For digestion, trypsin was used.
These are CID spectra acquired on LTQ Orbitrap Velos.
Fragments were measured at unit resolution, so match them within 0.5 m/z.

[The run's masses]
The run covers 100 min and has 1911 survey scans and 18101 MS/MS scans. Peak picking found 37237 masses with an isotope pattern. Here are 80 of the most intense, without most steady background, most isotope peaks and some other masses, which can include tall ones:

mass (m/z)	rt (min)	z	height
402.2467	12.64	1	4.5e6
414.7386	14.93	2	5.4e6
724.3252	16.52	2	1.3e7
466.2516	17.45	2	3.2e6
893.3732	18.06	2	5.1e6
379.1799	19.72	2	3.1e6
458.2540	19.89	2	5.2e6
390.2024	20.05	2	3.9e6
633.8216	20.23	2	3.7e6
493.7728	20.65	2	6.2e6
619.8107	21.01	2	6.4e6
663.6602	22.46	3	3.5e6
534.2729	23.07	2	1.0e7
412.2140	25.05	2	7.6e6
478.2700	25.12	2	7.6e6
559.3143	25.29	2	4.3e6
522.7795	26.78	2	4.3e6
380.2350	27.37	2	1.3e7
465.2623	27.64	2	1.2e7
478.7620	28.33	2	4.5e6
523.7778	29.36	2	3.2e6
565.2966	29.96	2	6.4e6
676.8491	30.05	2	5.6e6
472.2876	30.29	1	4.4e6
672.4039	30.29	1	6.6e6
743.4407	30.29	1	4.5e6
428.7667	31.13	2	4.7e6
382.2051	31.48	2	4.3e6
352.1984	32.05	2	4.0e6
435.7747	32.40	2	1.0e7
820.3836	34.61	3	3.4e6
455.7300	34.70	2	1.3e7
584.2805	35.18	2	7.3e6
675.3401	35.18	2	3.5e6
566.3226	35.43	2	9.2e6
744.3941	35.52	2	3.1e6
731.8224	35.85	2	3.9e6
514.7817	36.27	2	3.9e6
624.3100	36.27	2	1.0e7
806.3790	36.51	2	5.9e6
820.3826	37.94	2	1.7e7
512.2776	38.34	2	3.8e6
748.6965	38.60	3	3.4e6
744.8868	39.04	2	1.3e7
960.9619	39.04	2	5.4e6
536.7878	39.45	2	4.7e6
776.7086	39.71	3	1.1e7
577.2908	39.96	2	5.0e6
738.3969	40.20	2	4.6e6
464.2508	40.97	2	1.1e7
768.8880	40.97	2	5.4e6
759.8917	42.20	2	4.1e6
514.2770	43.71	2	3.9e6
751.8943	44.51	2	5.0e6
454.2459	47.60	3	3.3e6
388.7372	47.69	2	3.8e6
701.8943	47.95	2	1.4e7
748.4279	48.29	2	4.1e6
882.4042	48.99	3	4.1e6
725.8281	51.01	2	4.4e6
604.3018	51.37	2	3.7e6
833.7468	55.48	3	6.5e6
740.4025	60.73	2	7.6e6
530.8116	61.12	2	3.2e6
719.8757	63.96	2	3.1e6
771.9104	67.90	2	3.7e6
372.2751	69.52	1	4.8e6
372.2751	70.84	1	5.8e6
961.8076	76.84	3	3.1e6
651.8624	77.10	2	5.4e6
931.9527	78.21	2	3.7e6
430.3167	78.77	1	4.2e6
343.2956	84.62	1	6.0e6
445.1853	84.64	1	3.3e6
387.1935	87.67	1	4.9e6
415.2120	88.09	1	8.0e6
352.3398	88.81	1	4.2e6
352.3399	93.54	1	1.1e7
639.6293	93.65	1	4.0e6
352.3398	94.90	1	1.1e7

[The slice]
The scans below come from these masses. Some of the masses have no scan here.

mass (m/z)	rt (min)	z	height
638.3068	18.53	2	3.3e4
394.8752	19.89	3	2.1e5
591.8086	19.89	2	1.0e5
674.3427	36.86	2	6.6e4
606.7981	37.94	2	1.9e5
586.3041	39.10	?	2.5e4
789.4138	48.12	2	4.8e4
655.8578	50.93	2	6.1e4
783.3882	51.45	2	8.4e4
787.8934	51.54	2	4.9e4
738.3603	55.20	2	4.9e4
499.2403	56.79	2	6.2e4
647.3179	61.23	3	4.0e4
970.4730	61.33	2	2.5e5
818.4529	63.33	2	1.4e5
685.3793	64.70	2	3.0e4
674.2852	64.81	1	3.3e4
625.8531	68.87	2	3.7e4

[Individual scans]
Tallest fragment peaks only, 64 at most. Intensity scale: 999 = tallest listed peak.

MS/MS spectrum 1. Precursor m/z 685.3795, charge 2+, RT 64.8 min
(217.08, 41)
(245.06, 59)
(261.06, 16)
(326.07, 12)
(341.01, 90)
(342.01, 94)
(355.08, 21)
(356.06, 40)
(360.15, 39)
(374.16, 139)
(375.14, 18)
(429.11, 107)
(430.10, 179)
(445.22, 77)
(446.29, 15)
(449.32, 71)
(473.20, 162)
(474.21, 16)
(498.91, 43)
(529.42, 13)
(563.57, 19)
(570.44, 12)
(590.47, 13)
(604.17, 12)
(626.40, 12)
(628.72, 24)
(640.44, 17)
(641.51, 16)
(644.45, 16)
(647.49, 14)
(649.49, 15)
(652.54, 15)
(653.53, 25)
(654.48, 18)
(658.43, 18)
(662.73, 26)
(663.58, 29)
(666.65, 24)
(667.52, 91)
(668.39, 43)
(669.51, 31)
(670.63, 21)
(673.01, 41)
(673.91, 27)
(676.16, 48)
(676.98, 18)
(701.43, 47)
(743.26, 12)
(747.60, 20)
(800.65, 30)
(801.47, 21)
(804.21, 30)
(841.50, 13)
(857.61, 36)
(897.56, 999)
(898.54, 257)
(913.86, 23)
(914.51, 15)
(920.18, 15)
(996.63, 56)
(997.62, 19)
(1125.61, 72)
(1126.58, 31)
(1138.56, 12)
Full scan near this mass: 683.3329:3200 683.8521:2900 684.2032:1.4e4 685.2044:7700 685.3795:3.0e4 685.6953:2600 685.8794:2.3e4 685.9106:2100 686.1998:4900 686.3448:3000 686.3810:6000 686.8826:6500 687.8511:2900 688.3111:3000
Shortlist:
- IMEVPVGDALLGR (weak)
- IMEVPVGDALIGR (weak)
These differ only by I and L, which have the same mass.
Marked peaks for the leading candidate: 217.08 a2 | 245.06 b2 | 356.06 b3-18 | 374.16 b3 | 375.14 b3 iso1 | 445.22 a4 | 449.32 y9^2+ | 473.20 b4 | 474.21 b4 iso1 | 498.91 y10^2+ | 701.43 y7 | 897.56 y9 | 898.54 y9 iso1 | 996.63 y10 | 997.62 y10 iso1 | 1125.61 y11 | 1126.58 y11 iso1

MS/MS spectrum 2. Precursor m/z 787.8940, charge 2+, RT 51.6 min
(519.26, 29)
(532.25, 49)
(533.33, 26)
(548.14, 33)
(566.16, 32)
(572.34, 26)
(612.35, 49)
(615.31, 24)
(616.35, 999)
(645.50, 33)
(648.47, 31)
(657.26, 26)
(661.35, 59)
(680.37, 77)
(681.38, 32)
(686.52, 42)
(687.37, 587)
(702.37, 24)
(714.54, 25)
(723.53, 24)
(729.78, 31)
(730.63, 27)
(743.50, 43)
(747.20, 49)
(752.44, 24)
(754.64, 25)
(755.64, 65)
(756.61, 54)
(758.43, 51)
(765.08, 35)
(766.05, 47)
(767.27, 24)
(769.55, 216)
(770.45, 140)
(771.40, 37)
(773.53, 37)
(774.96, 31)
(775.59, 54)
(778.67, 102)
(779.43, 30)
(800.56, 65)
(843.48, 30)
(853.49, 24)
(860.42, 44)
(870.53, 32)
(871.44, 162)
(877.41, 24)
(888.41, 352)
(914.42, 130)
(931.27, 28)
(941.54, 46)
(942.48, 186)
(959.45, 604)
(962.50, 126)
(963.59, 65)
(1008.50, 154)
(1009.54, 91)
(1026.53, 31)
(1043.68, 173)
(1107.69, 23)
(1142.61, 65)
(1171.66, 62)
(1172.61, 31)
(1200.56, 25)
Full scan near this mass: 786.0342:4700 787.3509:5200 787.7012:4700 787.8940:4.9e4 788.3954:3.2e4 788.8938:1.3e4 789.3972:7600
Shortlist:
- ADVFVENIAPGSAER (very strong)
Marked peaks: 519.26 y5 | 532.25 b5 | 616.35 y6 | 661.35 b6 | 687.37 y7 | 758.43 b7-17 | 778.67 parent-18^2+ | 800.56 y8 | 870.53 b8-18 | 871.44 b8-17 | 888.41 b8 | 914.42 y9 | 941.54 b9-18 | 942.48 b9-17 | 959.45 b9 | 1026.53 y10-17 | 1043.68 y10 | 1142.61 y11 | 1200.56 b12

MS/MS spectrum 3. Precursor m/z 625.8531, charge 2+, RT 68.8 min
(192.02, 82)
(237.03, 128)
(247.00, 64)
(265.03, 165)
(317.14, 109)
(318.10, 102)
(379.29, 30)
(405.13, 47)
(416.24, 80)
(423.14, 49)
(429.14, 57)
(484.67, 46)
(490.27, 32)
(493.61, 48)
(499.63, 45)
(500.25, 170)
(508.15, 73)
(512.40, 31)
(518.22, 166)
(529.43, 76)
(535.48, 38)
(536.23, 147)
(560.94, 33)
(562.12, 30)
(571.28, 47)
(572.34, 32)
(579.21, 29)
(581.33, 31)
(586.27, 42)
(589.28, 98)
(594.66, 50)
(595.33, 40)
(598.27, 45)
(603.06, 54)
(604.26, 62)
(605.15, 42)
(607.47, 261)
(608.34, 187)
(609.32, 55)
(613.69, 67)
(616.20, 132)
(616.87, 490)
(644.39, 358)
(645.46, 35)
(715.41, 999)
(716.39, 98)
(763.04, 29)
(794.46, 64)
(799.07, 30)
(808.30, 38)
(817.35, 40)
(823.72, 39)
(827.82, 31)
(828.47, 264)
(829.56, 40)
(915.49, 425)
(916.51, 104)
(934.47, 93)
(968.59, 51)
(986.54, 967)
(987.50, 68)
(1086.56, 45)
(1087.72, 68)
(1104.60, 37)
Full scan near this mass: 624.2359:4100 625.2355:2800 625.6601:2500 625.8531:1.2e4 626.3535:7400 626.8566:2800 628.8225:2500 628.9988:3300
Shortlist:
- YTASLADLVGLK (very strong)
Marked peaks: 237.03 a2 | 247.00 b2-18 | 265.03 b2 | 317.14 y3 | 405.13 b4-18 | 416.24 y4 | 423.14 b4 | 508.15 a5 | 512.40 y5-17 | 518.22 b5-18 | 529.43 y5 | 536.23 b5 | 589.28 b6-18 | 607.47 b6 | 616.87 parent-18^2+ | 644.39 y6 | 645.46 y6 iso1 | 715.41 y7 | 716.39 y7 iso1 | 817.35 b8-18 | 828.47 y8 | 829.56 y8 iso1 | 915.49 y9 | 916.51 y9 iso1 | 934.47 b9 | 968.59 y10-18 | 986.54 y10 | 987.50 y10 iso1 | 1086.56 b11-18 | 1087.72 y11 | 1104.60 b11

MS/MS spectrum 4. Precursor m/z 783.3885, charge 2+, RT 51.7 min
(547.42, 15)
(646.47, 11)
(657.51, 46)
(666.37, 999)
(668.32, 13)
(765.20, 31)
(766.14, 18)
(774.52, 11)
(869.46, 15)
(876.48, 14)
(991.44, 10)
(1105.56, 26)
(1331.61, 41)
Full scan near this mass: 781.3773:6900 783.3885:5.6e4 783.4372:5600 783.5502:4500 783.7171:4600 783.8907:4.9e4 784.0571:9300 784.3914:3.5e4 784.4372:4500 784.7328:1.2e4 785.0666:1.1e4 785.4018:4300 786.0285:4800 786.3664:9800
Shortlist:
- AYPENDTEVSSLLK (strong)
Marked peaks: 646.47 y6 | 657.51 y12-18^2+ | 666.37 y12^2+ | 1105.56 y10 | 1331.61 y12

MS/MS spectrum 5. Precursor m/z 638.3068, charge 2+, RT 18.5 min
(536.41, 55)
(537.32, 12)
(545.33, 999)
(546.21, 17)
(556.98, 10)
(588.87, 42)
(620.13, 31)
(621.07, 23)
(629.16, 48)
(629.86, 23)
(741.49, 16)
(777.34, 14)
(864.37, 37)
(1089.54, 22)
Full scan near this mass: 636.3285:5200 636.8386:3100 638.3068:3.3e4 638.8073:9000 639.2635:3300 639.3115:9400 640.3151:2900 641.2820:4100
Shortlist:
- VSPQSSDAEVEK (strong)
Marked peaks: 536.41 y10-18^2+ | 545.33 y10^2+ | 588.87 y11^2+ | 629.16 parent-18^2+ | 864.37 y8 | 1089.54 y10

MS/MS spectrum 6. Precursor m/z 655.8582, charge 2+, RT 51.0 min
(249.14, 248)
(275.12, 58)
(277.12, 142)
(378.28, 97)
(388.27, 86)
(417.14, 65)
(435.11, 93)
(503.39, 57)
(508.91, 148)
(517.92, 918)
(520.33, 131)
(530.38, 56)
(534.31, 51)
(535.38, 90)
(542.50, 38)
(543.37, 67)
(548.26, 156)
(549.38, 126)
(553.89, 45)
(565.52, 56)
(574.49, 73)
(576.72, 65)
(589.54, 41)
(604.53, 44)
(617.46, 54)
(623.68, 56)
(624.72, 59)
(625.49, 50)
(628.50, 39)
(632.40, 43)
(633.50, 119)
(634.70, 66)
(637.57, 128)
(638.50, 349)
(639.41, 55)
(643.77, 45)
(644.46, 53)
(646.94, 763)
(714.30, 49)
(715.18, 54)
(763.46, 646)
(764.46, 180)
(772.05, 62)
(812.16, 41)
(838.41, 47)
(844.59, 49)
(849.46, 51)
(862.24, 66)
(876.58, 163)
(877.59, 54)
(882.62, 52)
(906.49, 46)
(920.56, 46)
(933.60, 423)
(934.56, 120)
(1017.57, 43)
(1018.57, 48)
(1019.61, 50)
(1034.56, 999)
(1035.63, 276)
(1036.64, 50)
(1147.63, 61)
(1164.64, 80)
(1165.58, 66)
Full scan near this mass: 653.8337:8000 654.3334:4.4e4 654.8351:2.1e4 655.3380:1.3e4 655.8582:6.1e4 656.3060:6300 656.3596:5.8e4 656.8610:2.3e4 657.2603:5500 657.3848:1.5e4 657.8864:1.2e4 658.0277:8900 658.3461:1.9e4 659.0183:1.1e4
Shortlist:
- YITGINNFIQK (very strong)
Marked peaks: 249.14 a2 | 275.12 y2 | 277.12 b2 | 378.28 b3 | 388.27 y3 | 435.11 b4 | 508.91 y9-18^2+ | 517.92 y9^2+ | 520.33 a5 | 530.38 b5-18 | 535.38 y4 | 548.26 b5 | 574.49 y10^2+ | 632.40 y5-17 | 644.46 b6-18 | 646.94 parent-18^2+ | 763.46 y6 | 764.46 y6 iso1 | 876.58 y7 | 877.59 y7 iso1 | 906.49 b8-17 | 933.60 y8 | 934.56 y8 iso1 | 1017.57 y9-17 | 1018.57 b9-18 | 1019.61 b9-17 | 1034.56 y9 | 1035.63 y9 iso1 | 1164.64 b10 | 1165.58 b10 iso1

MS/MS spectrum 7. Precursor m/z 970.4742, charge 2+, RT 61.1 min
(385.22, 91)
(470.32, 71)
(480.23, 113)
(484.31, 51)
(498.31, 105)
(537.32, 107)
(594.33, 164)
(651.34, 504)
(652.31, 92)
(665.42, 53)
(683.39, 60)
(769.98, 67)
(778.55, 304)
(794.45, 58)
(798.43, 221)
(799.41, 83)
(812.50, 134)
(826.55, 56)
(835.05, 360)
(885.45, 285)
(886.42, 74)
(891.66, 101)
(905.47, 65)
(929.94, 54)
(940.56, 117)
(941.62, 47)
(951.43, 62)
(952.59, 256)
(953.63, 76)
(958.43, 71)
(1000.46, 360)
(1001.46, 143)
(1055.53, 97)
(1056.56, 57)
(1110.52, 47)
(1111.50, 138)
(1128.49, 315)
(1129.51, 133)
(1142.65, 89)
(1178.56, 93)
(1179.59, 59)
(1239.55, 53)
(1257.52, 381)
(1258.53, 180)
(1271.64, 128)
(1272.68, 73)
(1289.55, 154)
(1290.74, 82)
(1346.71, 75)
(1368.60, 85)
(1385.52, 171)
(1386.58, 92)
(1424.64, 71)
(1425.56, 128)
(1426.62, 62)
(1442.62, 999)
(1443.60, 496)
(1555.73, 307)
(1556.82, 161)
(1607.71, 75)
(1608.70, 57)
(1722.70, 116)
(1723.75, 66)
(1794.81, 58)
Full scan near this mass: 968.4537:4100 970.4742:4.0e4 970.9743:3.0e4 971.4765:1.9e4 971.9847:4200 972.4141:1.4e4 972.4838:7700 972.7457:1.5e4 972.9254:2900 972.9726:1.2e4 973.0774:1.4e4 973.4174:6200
Shortlist:
- ASIILGQEQDSFGGGFDAK (very strong)
Marked peaks: 385.22 b4 | 470.32 a5 | 480.23 y4 | 498.31 b5 | 537.32 y5 or b6-18 | 594.33 y6 | 651.34 y7 | 652.31 y7 iso1 | 665.42 b7-18 | 683.39 b7 | 778.55 y15^2+ | 794.45 b8-18 | 798.43 y8 | 799.41 y8 iso1 | 812.50 b8 | 835.05 y16^2+ | 885.45 y9 | 886.42 y9 iso1 | 891.66 y17^2+ | 940.56 b9 | 941.62 b9 iso1 | 1000.46 y10 | 1001.46 y10 iso1 | 1055.53 b10 | 1056.56 b10 iso1 | 1110.52 y11-18 | 1111.50 y11-17 | 1128.49 y11 | 1129.51 y11 iso1 | 1142.65 b11 | 1239.55 y12-18 | 1257.52 y12 | 1258.53 y12 iso1 | 1271.64 b12-18 | 1289.55 b12 | 1290.74 b12 iso1 | 1346.71 b13 | 1368.60 y13-17 | 1385.52 y13 | 1386.58 y13 iso1 | 1424.64 y14-18 | 1425.56 y14-17 | 1426.62 y14-17 iso1 | 1442.62 y14 | 1443.60 y14 iso1 | 1555.73 y15 | 1556.82 y15 iso1 | 1607.71 b16 | 1608.70 b16 iso1 | 1722.70 b17 | 1723.75 b17 iso1

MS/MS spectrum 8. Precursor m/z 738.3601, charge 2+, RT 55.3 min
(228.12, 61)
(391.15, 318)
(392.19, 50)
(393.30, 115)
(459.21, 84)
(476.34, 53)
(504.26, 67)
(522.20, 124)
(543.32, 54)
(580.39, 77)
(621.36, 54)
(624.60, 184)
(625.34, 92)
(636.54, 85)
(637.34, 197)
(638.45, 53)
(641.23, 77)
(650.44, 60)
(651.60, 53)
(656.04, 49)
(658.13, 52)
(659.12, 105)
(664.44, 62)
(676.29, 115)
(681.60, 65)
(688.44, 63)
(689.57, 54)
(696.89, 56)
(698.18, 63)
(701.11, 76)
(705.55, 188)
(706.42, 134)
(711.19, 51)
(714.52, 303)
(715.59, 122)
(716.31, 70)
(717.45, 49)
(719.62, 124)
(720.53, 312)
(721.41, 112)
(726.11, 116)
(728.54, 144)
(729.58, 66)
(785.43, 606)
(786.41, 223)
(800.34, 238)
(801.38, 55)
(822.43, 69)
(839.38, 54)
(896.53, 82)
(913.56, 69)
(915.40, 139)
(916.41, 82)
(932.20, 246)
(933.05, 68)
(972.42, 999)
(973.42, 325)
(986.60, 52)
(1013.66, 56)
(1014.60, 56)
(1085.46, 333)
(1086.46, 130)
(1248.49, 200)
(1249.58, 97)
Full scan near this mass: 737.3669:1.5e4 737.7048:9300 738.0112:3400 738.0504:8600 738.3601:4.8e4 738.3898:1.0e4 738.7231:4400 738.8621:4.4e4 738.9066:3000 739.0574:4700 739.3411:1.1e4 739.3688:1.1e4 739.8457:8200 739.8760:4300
Shortlist:
- INYLGDYGTQFGK (very strong)
Marked peaks: 228.12 b2 | 391.15 b3 | 392.19 b3 iso1 | 476.34 a4 | 504.26 b4 | 580.39 y5 | 637.34 y6 | 638.45 y6 iso1 | 676.29 b6 | 800.34 y7 | 801.38 y7 iso1 | 822.43 b7-17 | 839.38 b7 | 896.53 b8 | 915.40 y8 | 916.41 y8 iso1 | 972.42 y9 | 973.42 y9 iso1 | 1085.46 y10 | 1086.46 y10 iso1 | 1248.49 y11 | 1249.58 y11 iso1

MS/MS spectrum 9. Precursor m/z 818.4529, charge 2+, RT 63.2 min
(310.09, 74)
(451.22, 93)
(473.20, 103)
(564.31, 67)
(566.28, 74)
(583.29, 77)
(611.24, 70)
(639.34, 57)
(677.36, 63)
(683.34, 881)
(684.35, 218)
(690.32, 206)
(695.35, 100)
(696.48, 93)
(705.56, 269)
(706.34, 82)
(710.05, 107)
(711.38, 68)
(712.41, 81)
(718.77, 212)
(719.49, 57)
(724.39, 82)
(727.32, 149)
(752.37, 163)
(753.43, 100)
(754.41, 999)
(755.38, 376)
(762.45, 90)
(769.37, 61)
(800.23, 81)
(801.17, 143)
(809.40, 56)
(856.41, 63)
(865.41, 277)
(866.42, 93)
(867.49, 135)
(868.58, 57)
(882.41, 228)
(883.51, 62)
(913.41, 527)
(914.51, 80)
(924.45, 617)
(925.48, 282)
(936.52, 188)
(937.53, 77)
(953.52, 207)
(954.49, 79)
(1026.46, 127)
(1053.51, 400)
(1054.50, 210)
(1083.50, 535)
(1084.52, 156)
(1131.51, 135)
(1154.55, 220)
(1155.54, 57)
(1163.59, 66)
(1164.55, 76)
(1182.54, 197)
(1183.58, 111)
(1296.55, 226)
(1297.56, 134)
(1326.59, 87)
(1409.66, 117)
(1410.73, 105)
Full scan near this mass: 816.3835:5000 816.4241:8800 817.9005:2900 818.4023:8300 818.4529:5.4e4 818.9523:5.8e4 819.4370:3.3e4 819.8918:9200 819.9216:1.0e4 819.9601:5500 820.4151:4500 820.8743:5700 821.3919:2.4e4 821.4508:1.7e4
Shortlist:
- ILLNEEGIAPLYYK (very strong)
Marked peaks: 310.09 y2 | 473.20 y3 | 566.28 b5-17 | 583.29 b5 | 683.34 y5 | 695.35 b6-17 | 705.56 y12^2+ | 712.41 b6 | 752.37 b7-17 | 753.43 b7-17 iso1 | 754.41 y6 | 755.38 y6 iso1 | 769.37 b7 | 809.40 parent-18^2+ | 865.41 b8-17 | 866.42 b8-17 iso1 | 867.49 y7 | 868.58 y7 iso1 | 882.41 b8 | 883.51 b8 iso1 | 924.45 y8 | 925.48 y8 iso1 | 936.52 b9-17 | 937.53 b9-17 iso1 | 953.52 b9 | 954.49 b9 iso1 | 1053.51 y9 | 1054.50 y9 iso1 | 1163.59 b11 | 1164.55 y10-18 | 1182.54 y10 | 1183.58 y10 iso1 | 1296.55 y11 | 1297.56 y11 iso1 | 1326.59 b12 | 1409.66 y12 | 1410.73 y12 iso1

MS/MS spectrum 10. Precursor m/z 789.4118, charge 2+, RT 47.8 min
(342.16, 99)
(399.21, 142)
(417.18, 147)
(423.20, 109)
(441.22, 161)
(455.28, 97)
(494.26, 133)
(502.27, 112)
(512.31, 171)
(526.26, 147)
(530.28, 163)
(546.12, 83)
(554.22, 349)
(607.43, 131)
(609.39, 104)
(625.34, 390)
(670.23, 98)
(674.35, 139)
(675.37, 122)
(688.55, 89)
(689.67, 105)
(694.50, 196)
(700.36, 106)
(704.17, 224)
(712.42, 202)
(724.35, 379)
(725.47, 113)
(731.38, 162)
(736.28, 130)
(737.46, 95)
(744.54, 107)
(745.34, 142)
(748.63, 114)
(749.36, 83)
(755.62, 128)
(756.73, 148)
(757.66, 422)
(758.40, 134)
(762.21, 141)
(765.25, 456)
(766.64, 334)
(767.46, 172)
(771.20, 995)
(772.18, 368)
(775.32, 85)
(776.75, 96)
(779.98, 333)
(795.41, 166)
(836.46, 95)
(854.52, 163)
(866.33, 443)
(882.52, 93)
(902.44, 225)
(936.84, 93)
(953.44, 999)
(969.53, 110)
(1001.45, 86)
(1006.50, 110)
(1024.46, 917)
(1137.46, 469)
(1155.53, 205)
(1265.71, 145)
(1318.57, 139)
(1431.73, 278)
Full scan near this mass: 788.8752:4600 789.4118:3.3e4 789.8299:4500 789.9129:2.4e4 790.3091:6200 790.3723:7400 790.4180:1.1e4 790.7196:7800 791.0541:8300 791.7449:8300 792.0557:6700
Shortlist:
- AVAAGAIASAADDAYIK (very strong)
Marked peaks: 342.16 a5 | 423.20 y3 or b6-18 | 441.22 b6 | 494.26 y4 | 526.26 a7 | 554.22 b7 | 607.43 b8-18 | 609.39 y5 | 625.34 b8 | 712.42 b9 | 724.35 y6 | 725.47 y6 iso1 | 779.98 parent-18^2+ | 795.41 y7 | 836.46 b11-18 | 854.52 b11 | 866.33 y8 | 953.44 y9 | 969.53 b12 | 1006.50 y10-18 | 1024.46 y10 | 1137.46 y11 | 1155.53 b14 | 1265.71 y13 | 1318.57 b15 | 1431.73 b16

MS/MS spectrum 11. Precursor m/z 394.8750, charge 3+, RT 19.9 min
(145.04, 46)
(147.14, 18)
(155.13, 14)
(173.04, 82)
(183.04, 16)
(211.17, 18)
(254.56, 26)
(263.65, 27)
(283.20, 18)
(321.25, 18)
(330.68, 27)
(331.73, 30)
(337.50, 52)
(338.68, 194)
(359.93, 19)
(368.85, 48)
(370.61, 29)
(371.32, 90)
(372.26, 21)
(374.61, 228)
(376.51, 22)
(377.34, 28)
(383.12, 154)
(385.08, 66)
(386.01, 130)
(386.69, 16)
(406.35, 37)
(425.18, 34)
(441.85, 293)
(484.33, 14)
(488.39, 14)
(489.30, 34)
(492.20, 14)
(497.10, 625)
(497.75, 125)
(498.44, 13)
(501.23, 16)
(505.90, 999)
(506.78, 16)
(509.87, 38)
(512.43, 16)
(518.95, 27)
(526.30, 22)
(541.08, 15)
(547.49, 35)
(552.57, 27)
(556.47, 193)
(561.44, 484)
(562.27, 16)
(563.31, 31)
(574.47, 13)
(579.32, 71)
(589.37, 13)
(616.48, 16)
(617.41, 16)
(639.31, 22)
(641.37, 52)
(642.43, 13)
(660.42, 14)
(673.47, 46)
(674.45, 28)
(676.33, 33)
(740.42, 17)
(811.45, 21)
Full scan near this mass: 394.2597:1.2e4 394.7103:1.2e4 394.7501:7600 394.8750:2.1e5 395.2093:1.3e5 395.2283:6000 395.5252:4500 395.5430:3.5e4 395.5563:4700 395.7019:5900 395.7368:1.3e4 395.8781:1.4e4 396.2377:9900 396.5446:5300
Shortlist:
- ATQAAVDELHK (very strong)
Marked peaks: 145.04 a2 | 173.04 b2 | 370.61 y6^2+ | 406.35 y7^2+ | 425.18 b5-18 | 441.85 y8^2+ | 505.90 y9^2+ | 518.95 b10^2+ | 526.30 y4 | 556.47 y10^2+ | 639.31 b7-18 | 641.37 y5 | 642.43 y5 iso1 | 811.45 y7

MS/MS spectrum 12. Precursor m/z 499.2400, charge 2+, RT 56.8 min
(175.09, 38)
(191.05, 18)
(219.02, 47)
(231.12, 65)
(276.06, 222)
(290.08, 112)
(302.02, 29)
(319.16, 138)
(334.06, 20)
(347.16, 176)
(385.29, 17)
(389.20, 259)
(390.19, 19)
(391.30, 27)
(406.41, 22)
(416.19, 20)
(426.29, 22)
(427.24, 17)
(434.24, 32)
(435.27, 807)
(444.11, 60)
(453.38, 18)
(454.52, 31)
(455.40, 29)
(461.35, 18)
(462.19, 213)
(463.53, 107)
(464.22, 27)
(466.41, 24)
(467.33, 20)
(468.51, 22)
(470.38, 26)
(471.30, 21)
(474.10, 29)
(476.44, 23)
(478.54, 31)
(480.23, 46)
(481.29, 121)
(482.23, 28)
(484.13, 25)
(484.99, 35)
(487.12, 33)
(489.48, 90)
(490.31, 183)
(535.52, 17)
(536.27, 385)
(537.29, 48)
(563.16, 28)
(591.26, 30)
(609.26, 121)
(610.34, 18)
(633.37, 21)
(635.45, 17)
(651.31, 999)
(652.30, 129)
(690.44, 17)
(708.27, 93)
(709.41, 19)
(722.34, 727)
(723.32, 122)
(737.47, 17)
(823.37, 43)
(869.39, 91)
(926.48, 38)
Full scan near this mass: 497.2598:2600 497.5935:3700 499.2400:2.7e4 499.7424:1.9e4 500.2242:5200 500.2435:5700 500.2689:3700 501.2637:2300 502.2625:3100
Shortlist:
- AGFADFVDR (very strong)
Marked peaks: 175.09 y1 | 276.06 b3 | 290.08 y2 | 319.16 a4 | 347.16 b4 | 389.20 y3 | 390.19 y3 iso1 | 434.24 a5 | 435.27 y7^2+ | 444.11 b5-18 | 462.19 b5 | 490.31 parent-18^2+ | 536.27 y4 | 537.29 y4 iso1 | 591.26 b6-18 | 609.26 b6 | 610.34 b6 iso1 | 633.37 y5-18 | 651.31 y5 | 652.30 y5 iso1 | 708.27 b7 | 709.41 b7 iso1 | 722.34 y6 | 723.32 y6 iso1 | 823.37 b8 | 869.39 y7 | 926.48 y8

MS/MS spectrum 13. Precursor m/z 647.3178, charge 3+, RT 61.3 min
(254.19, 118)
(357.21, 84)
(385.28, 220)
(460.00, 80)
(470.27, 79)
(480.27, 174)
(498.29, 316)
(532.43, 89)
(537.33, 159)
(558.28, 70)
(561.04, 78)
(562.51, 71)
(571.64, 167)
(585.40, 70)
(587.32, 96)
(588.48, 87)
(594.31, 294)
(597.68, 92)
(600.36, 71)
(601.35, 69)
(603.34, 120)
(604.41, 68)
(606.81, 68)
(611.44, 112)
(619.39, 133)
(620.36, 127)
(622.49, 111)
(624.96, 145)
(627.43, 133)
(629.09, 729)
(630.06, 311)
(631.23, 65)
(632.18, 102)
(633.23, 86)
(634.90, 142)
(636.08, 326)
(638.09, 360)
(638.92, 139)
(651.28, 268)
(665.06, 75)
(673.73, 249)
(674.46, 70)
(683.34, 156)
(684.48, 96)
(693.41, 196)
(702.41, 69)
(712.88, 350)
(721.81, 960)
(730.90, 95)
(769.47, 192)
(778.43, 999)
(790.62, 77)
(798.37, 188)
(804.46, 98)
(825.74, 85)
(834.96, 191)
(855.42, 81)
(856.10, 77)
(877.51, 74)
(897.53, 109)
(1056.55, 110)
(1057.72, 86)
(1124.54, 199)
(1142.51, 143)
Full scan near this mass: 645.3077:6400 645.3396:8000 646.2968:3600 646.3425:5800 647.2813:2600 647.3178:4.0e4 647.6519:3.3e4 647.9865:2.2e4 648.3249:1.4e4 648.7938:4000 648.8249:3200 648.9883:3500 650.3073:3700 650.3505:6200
Same neutral mass as scan 7, at another charge and at about the same time. Recurring here: that scan's b7, b11, y4, y6, y7, y8, y15^2+ and y16^2+.
Shortlist:
- ASIILGQEQDSFGGGFDAK (very strong)
Marked peaks: 254.19 b3-18 | 357.21 a4 | 385.28 b4 | 470.27 a5 | 480.27 y4 | 498.29 b5 | 537.33 y5 or b6-18 | 571.64 b11^2+ | 594.31 y6 | 629.09 y12^2+ | 651.28 y7 | 665.06 b13-18^2+ | 673.73 b13^2+ | 683.34 b7 | 693.41 y13^2+ or b14-18^2+ | 702.41 b14^2+ | 712.88 y14-18^2+ | 721.81 y14^2+ | 730.90 b15^2+ | 769.47 y15-18^2+ | 778.43 y15^2+ | 798.37 y8 | 804.46 b16^2+ | 834.96 y16^2+ | 897.53 b18^2+ | 1124.54 b11-18 | 1142.51 b11

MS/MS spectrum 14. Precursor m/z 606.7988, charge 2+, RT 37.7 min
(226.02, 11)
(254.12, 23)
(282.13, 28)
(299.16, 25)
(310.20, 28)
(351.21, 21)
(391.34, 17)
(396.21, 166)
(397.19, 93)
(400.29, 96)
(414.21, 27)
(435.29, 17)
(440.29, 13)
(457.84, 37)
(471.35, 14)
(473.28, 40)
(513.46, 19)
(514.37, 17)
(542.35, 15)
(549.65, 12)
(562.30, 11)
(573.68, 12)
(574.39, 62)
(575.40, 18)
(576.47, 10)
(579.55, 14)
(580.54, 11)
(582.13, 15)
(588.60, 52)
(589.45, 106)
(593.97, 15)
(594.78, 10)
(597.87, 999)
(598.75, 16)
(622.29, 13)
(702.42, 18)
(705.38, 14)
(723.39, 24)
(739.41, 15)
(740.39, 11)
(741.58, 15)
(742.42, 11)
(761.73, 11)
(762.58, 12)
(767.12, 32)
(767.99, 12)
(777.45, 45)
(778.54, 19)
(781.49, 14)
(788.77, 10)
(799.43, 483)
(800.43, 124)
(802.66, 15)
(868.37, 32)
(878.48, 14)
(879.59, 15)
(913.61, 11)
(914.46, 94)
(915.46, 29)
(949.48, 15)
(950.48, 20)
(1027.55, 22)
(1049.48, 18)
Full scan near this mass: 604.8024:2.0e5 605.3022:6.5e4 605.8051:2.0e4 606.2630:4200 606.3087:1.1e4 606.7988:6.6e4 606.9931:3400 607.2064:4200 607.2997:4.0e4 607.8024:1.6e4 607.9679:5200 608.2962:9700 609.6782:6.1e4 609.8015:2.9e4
Shortlist:
- QGIDPQTYYK (very strong)
Marked peaks: 282.13 b3-17 | 299.16 b3 | 310.20 y2 | 396.21 b4-18 | 400.29 y6^2+ | 414.21 b4 | 457.84 y7^2+ | 473.28 y3 | 574.39 y4 | 575.40 y4 iso1 | 597.87 parent-18^2+ | 723.39 b7-17 | 799.43 y6 | 800.43 y6 iso1 | 914.46 y7 | 915.46 y7 iso1 | 1027.55 y8

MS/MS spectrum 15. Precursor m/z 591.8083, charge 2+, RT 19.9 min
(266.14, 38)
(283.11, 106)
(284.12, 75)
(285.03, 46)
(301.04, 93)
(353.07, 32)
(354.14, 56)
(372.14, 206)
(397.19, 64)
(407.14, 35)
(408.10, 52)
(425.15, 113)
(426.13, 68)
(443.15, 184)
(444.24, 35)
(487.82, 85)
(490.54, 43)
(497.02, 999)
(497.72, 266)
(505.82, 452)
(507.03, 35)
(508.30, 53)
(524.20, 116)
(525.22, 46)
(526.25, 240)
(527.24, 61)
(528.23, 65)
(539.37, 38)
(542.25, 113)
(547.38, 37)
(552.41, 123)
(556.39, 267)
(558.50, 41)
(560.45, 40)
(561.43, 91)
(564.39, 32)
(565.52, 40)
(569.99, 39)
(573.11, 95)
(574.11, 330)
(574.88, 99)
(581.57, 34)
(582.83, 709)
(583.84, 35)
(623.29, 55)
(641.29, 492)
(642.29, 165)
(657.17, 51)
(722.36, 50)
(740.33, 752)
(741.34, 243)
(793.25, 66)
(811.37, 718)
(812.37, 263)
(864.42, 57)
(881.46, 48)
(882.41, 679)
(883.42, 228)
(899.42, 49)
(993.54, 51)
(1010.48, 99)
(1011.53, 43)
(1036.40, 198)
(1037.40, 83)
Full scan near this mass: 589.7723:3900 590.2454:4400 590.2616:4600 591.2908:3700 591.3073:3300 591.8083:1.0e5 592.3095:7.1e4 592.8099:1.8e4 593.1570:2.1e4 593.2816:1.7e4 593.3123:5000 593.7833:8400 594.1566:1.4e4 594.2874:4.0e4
Same neutral mass as scan 11, at another charge and at about the same time. Shared peaks include scan 11's y4, y5, y7, y9^2+ and y10^2+.
Shortlist:
- ATQAAVDELHK (very strong)
Marked peaks: 266.14 y2-18 | 283.11 b3-18 | 301.04 b3 | 354.14 b4-18 | 372.14 b4 | 397.19 y3 | 425.15 b5-18 | 443.15 b5 | 444.24 b5 iso1 | 505.82 y9^2+ | 508.30 y4-18 | 524.20 b6-18 | 526.25 y4 | 527.24 y4 iso1 | 542.25 b6 | 556.39 y10^2+ | 582.83 parent-18^2+ | 623.29 y5-18 | 641.29 y5 | 642.29 y5 iso1 | 657.17 b7 | 722.36 y6-18 | 740.33 y6 | 741.34 y6 iso1 | 811.37 y7 | 812.37 y7 iso1 | 864.42 y8-18 | 881.46 b9-18 | 882.41 y8 | 883.42 y8 iso1 | 899.42 b9 | 993.54 y9-17 | 1010.48 y9 | 1011.53 y9 iso1 | 1036.40 b10 | 1037.40 b10 iso1

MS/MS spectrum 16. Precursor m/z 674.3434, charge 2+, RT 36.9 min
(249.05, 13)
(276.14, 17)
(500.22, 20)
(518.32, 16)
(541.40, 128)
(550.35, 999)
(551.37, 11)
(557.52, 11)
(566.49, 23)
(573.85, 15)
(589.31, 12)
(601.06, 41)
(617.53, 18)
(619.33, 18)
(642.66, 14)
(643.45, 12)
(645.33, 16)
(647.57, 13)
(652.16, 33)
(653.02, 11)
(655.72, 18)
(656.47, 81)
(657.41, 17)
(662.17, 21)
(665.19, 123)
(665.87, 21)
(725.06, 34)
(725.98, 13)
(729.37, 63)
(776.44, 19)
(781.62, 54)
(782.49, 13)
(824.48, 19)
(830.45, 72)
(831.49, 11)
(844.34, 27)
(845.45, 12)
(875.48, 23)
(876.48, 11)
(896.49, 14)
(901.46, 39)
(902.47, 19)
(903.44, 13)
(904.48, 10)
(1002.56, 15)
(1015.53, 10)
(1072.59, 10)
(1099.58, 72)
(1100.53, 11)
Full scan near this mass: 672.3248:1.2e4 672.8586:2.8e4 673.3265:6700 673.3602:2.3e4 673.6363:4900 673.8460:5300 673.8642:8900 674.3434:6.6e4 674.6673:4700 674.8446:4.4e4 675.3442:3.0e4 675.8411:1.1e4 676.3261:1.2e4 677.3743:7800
Shortlist:
- FTPTATPQLDEK (very strong)
Marked peaks: 500.22 b5-18 | 541.40 y10-18^2+ | 550.35 y10^2+ | 601.06 y11^2+ | 665.19 parent-18^2+ | 729.37 y6 | 830.45 y7 | 831.49 y7 iso1 | 844.34 b8 | 845.45 b8 iso1 | 901.46 y8 | 902.47 y8 iso1 | 1099.58 y10 | 1100.53 y10 iso1

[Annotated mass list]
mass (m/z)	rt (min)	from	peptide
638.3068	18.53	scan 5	VSPQSSDAEVEK
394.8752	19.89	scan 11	ATQAAVDELHK
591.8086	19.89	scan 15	ATQAAVDELHK
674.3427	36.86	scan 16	FTPTATPQLDEK
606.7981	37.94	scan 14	QGIDPQTYYK
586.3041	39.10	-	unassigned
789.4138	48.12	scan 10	AVAAGAIASAADDAYIK
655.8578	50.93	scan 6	YITGINNFIQK
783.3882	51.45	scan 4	AYPENDTEVSSLLK
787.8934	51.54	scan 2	ADVFVENIAPGSAER
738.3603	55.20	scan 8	INYLGDYGTQFGK
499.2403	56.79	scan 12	AGFADFVDR
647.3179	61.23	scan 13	ASIILGQEQDSFGGGFDAK
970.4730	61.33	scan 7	ASIILGQEQDSFGGGFDAK
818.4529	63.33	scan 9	ILLNEEGIAPLYYK
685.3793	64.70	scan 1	IMEVPVGDALLGR (I or L uncertain)
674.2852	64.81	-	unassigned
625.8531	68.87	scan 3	YTASLADLVGLK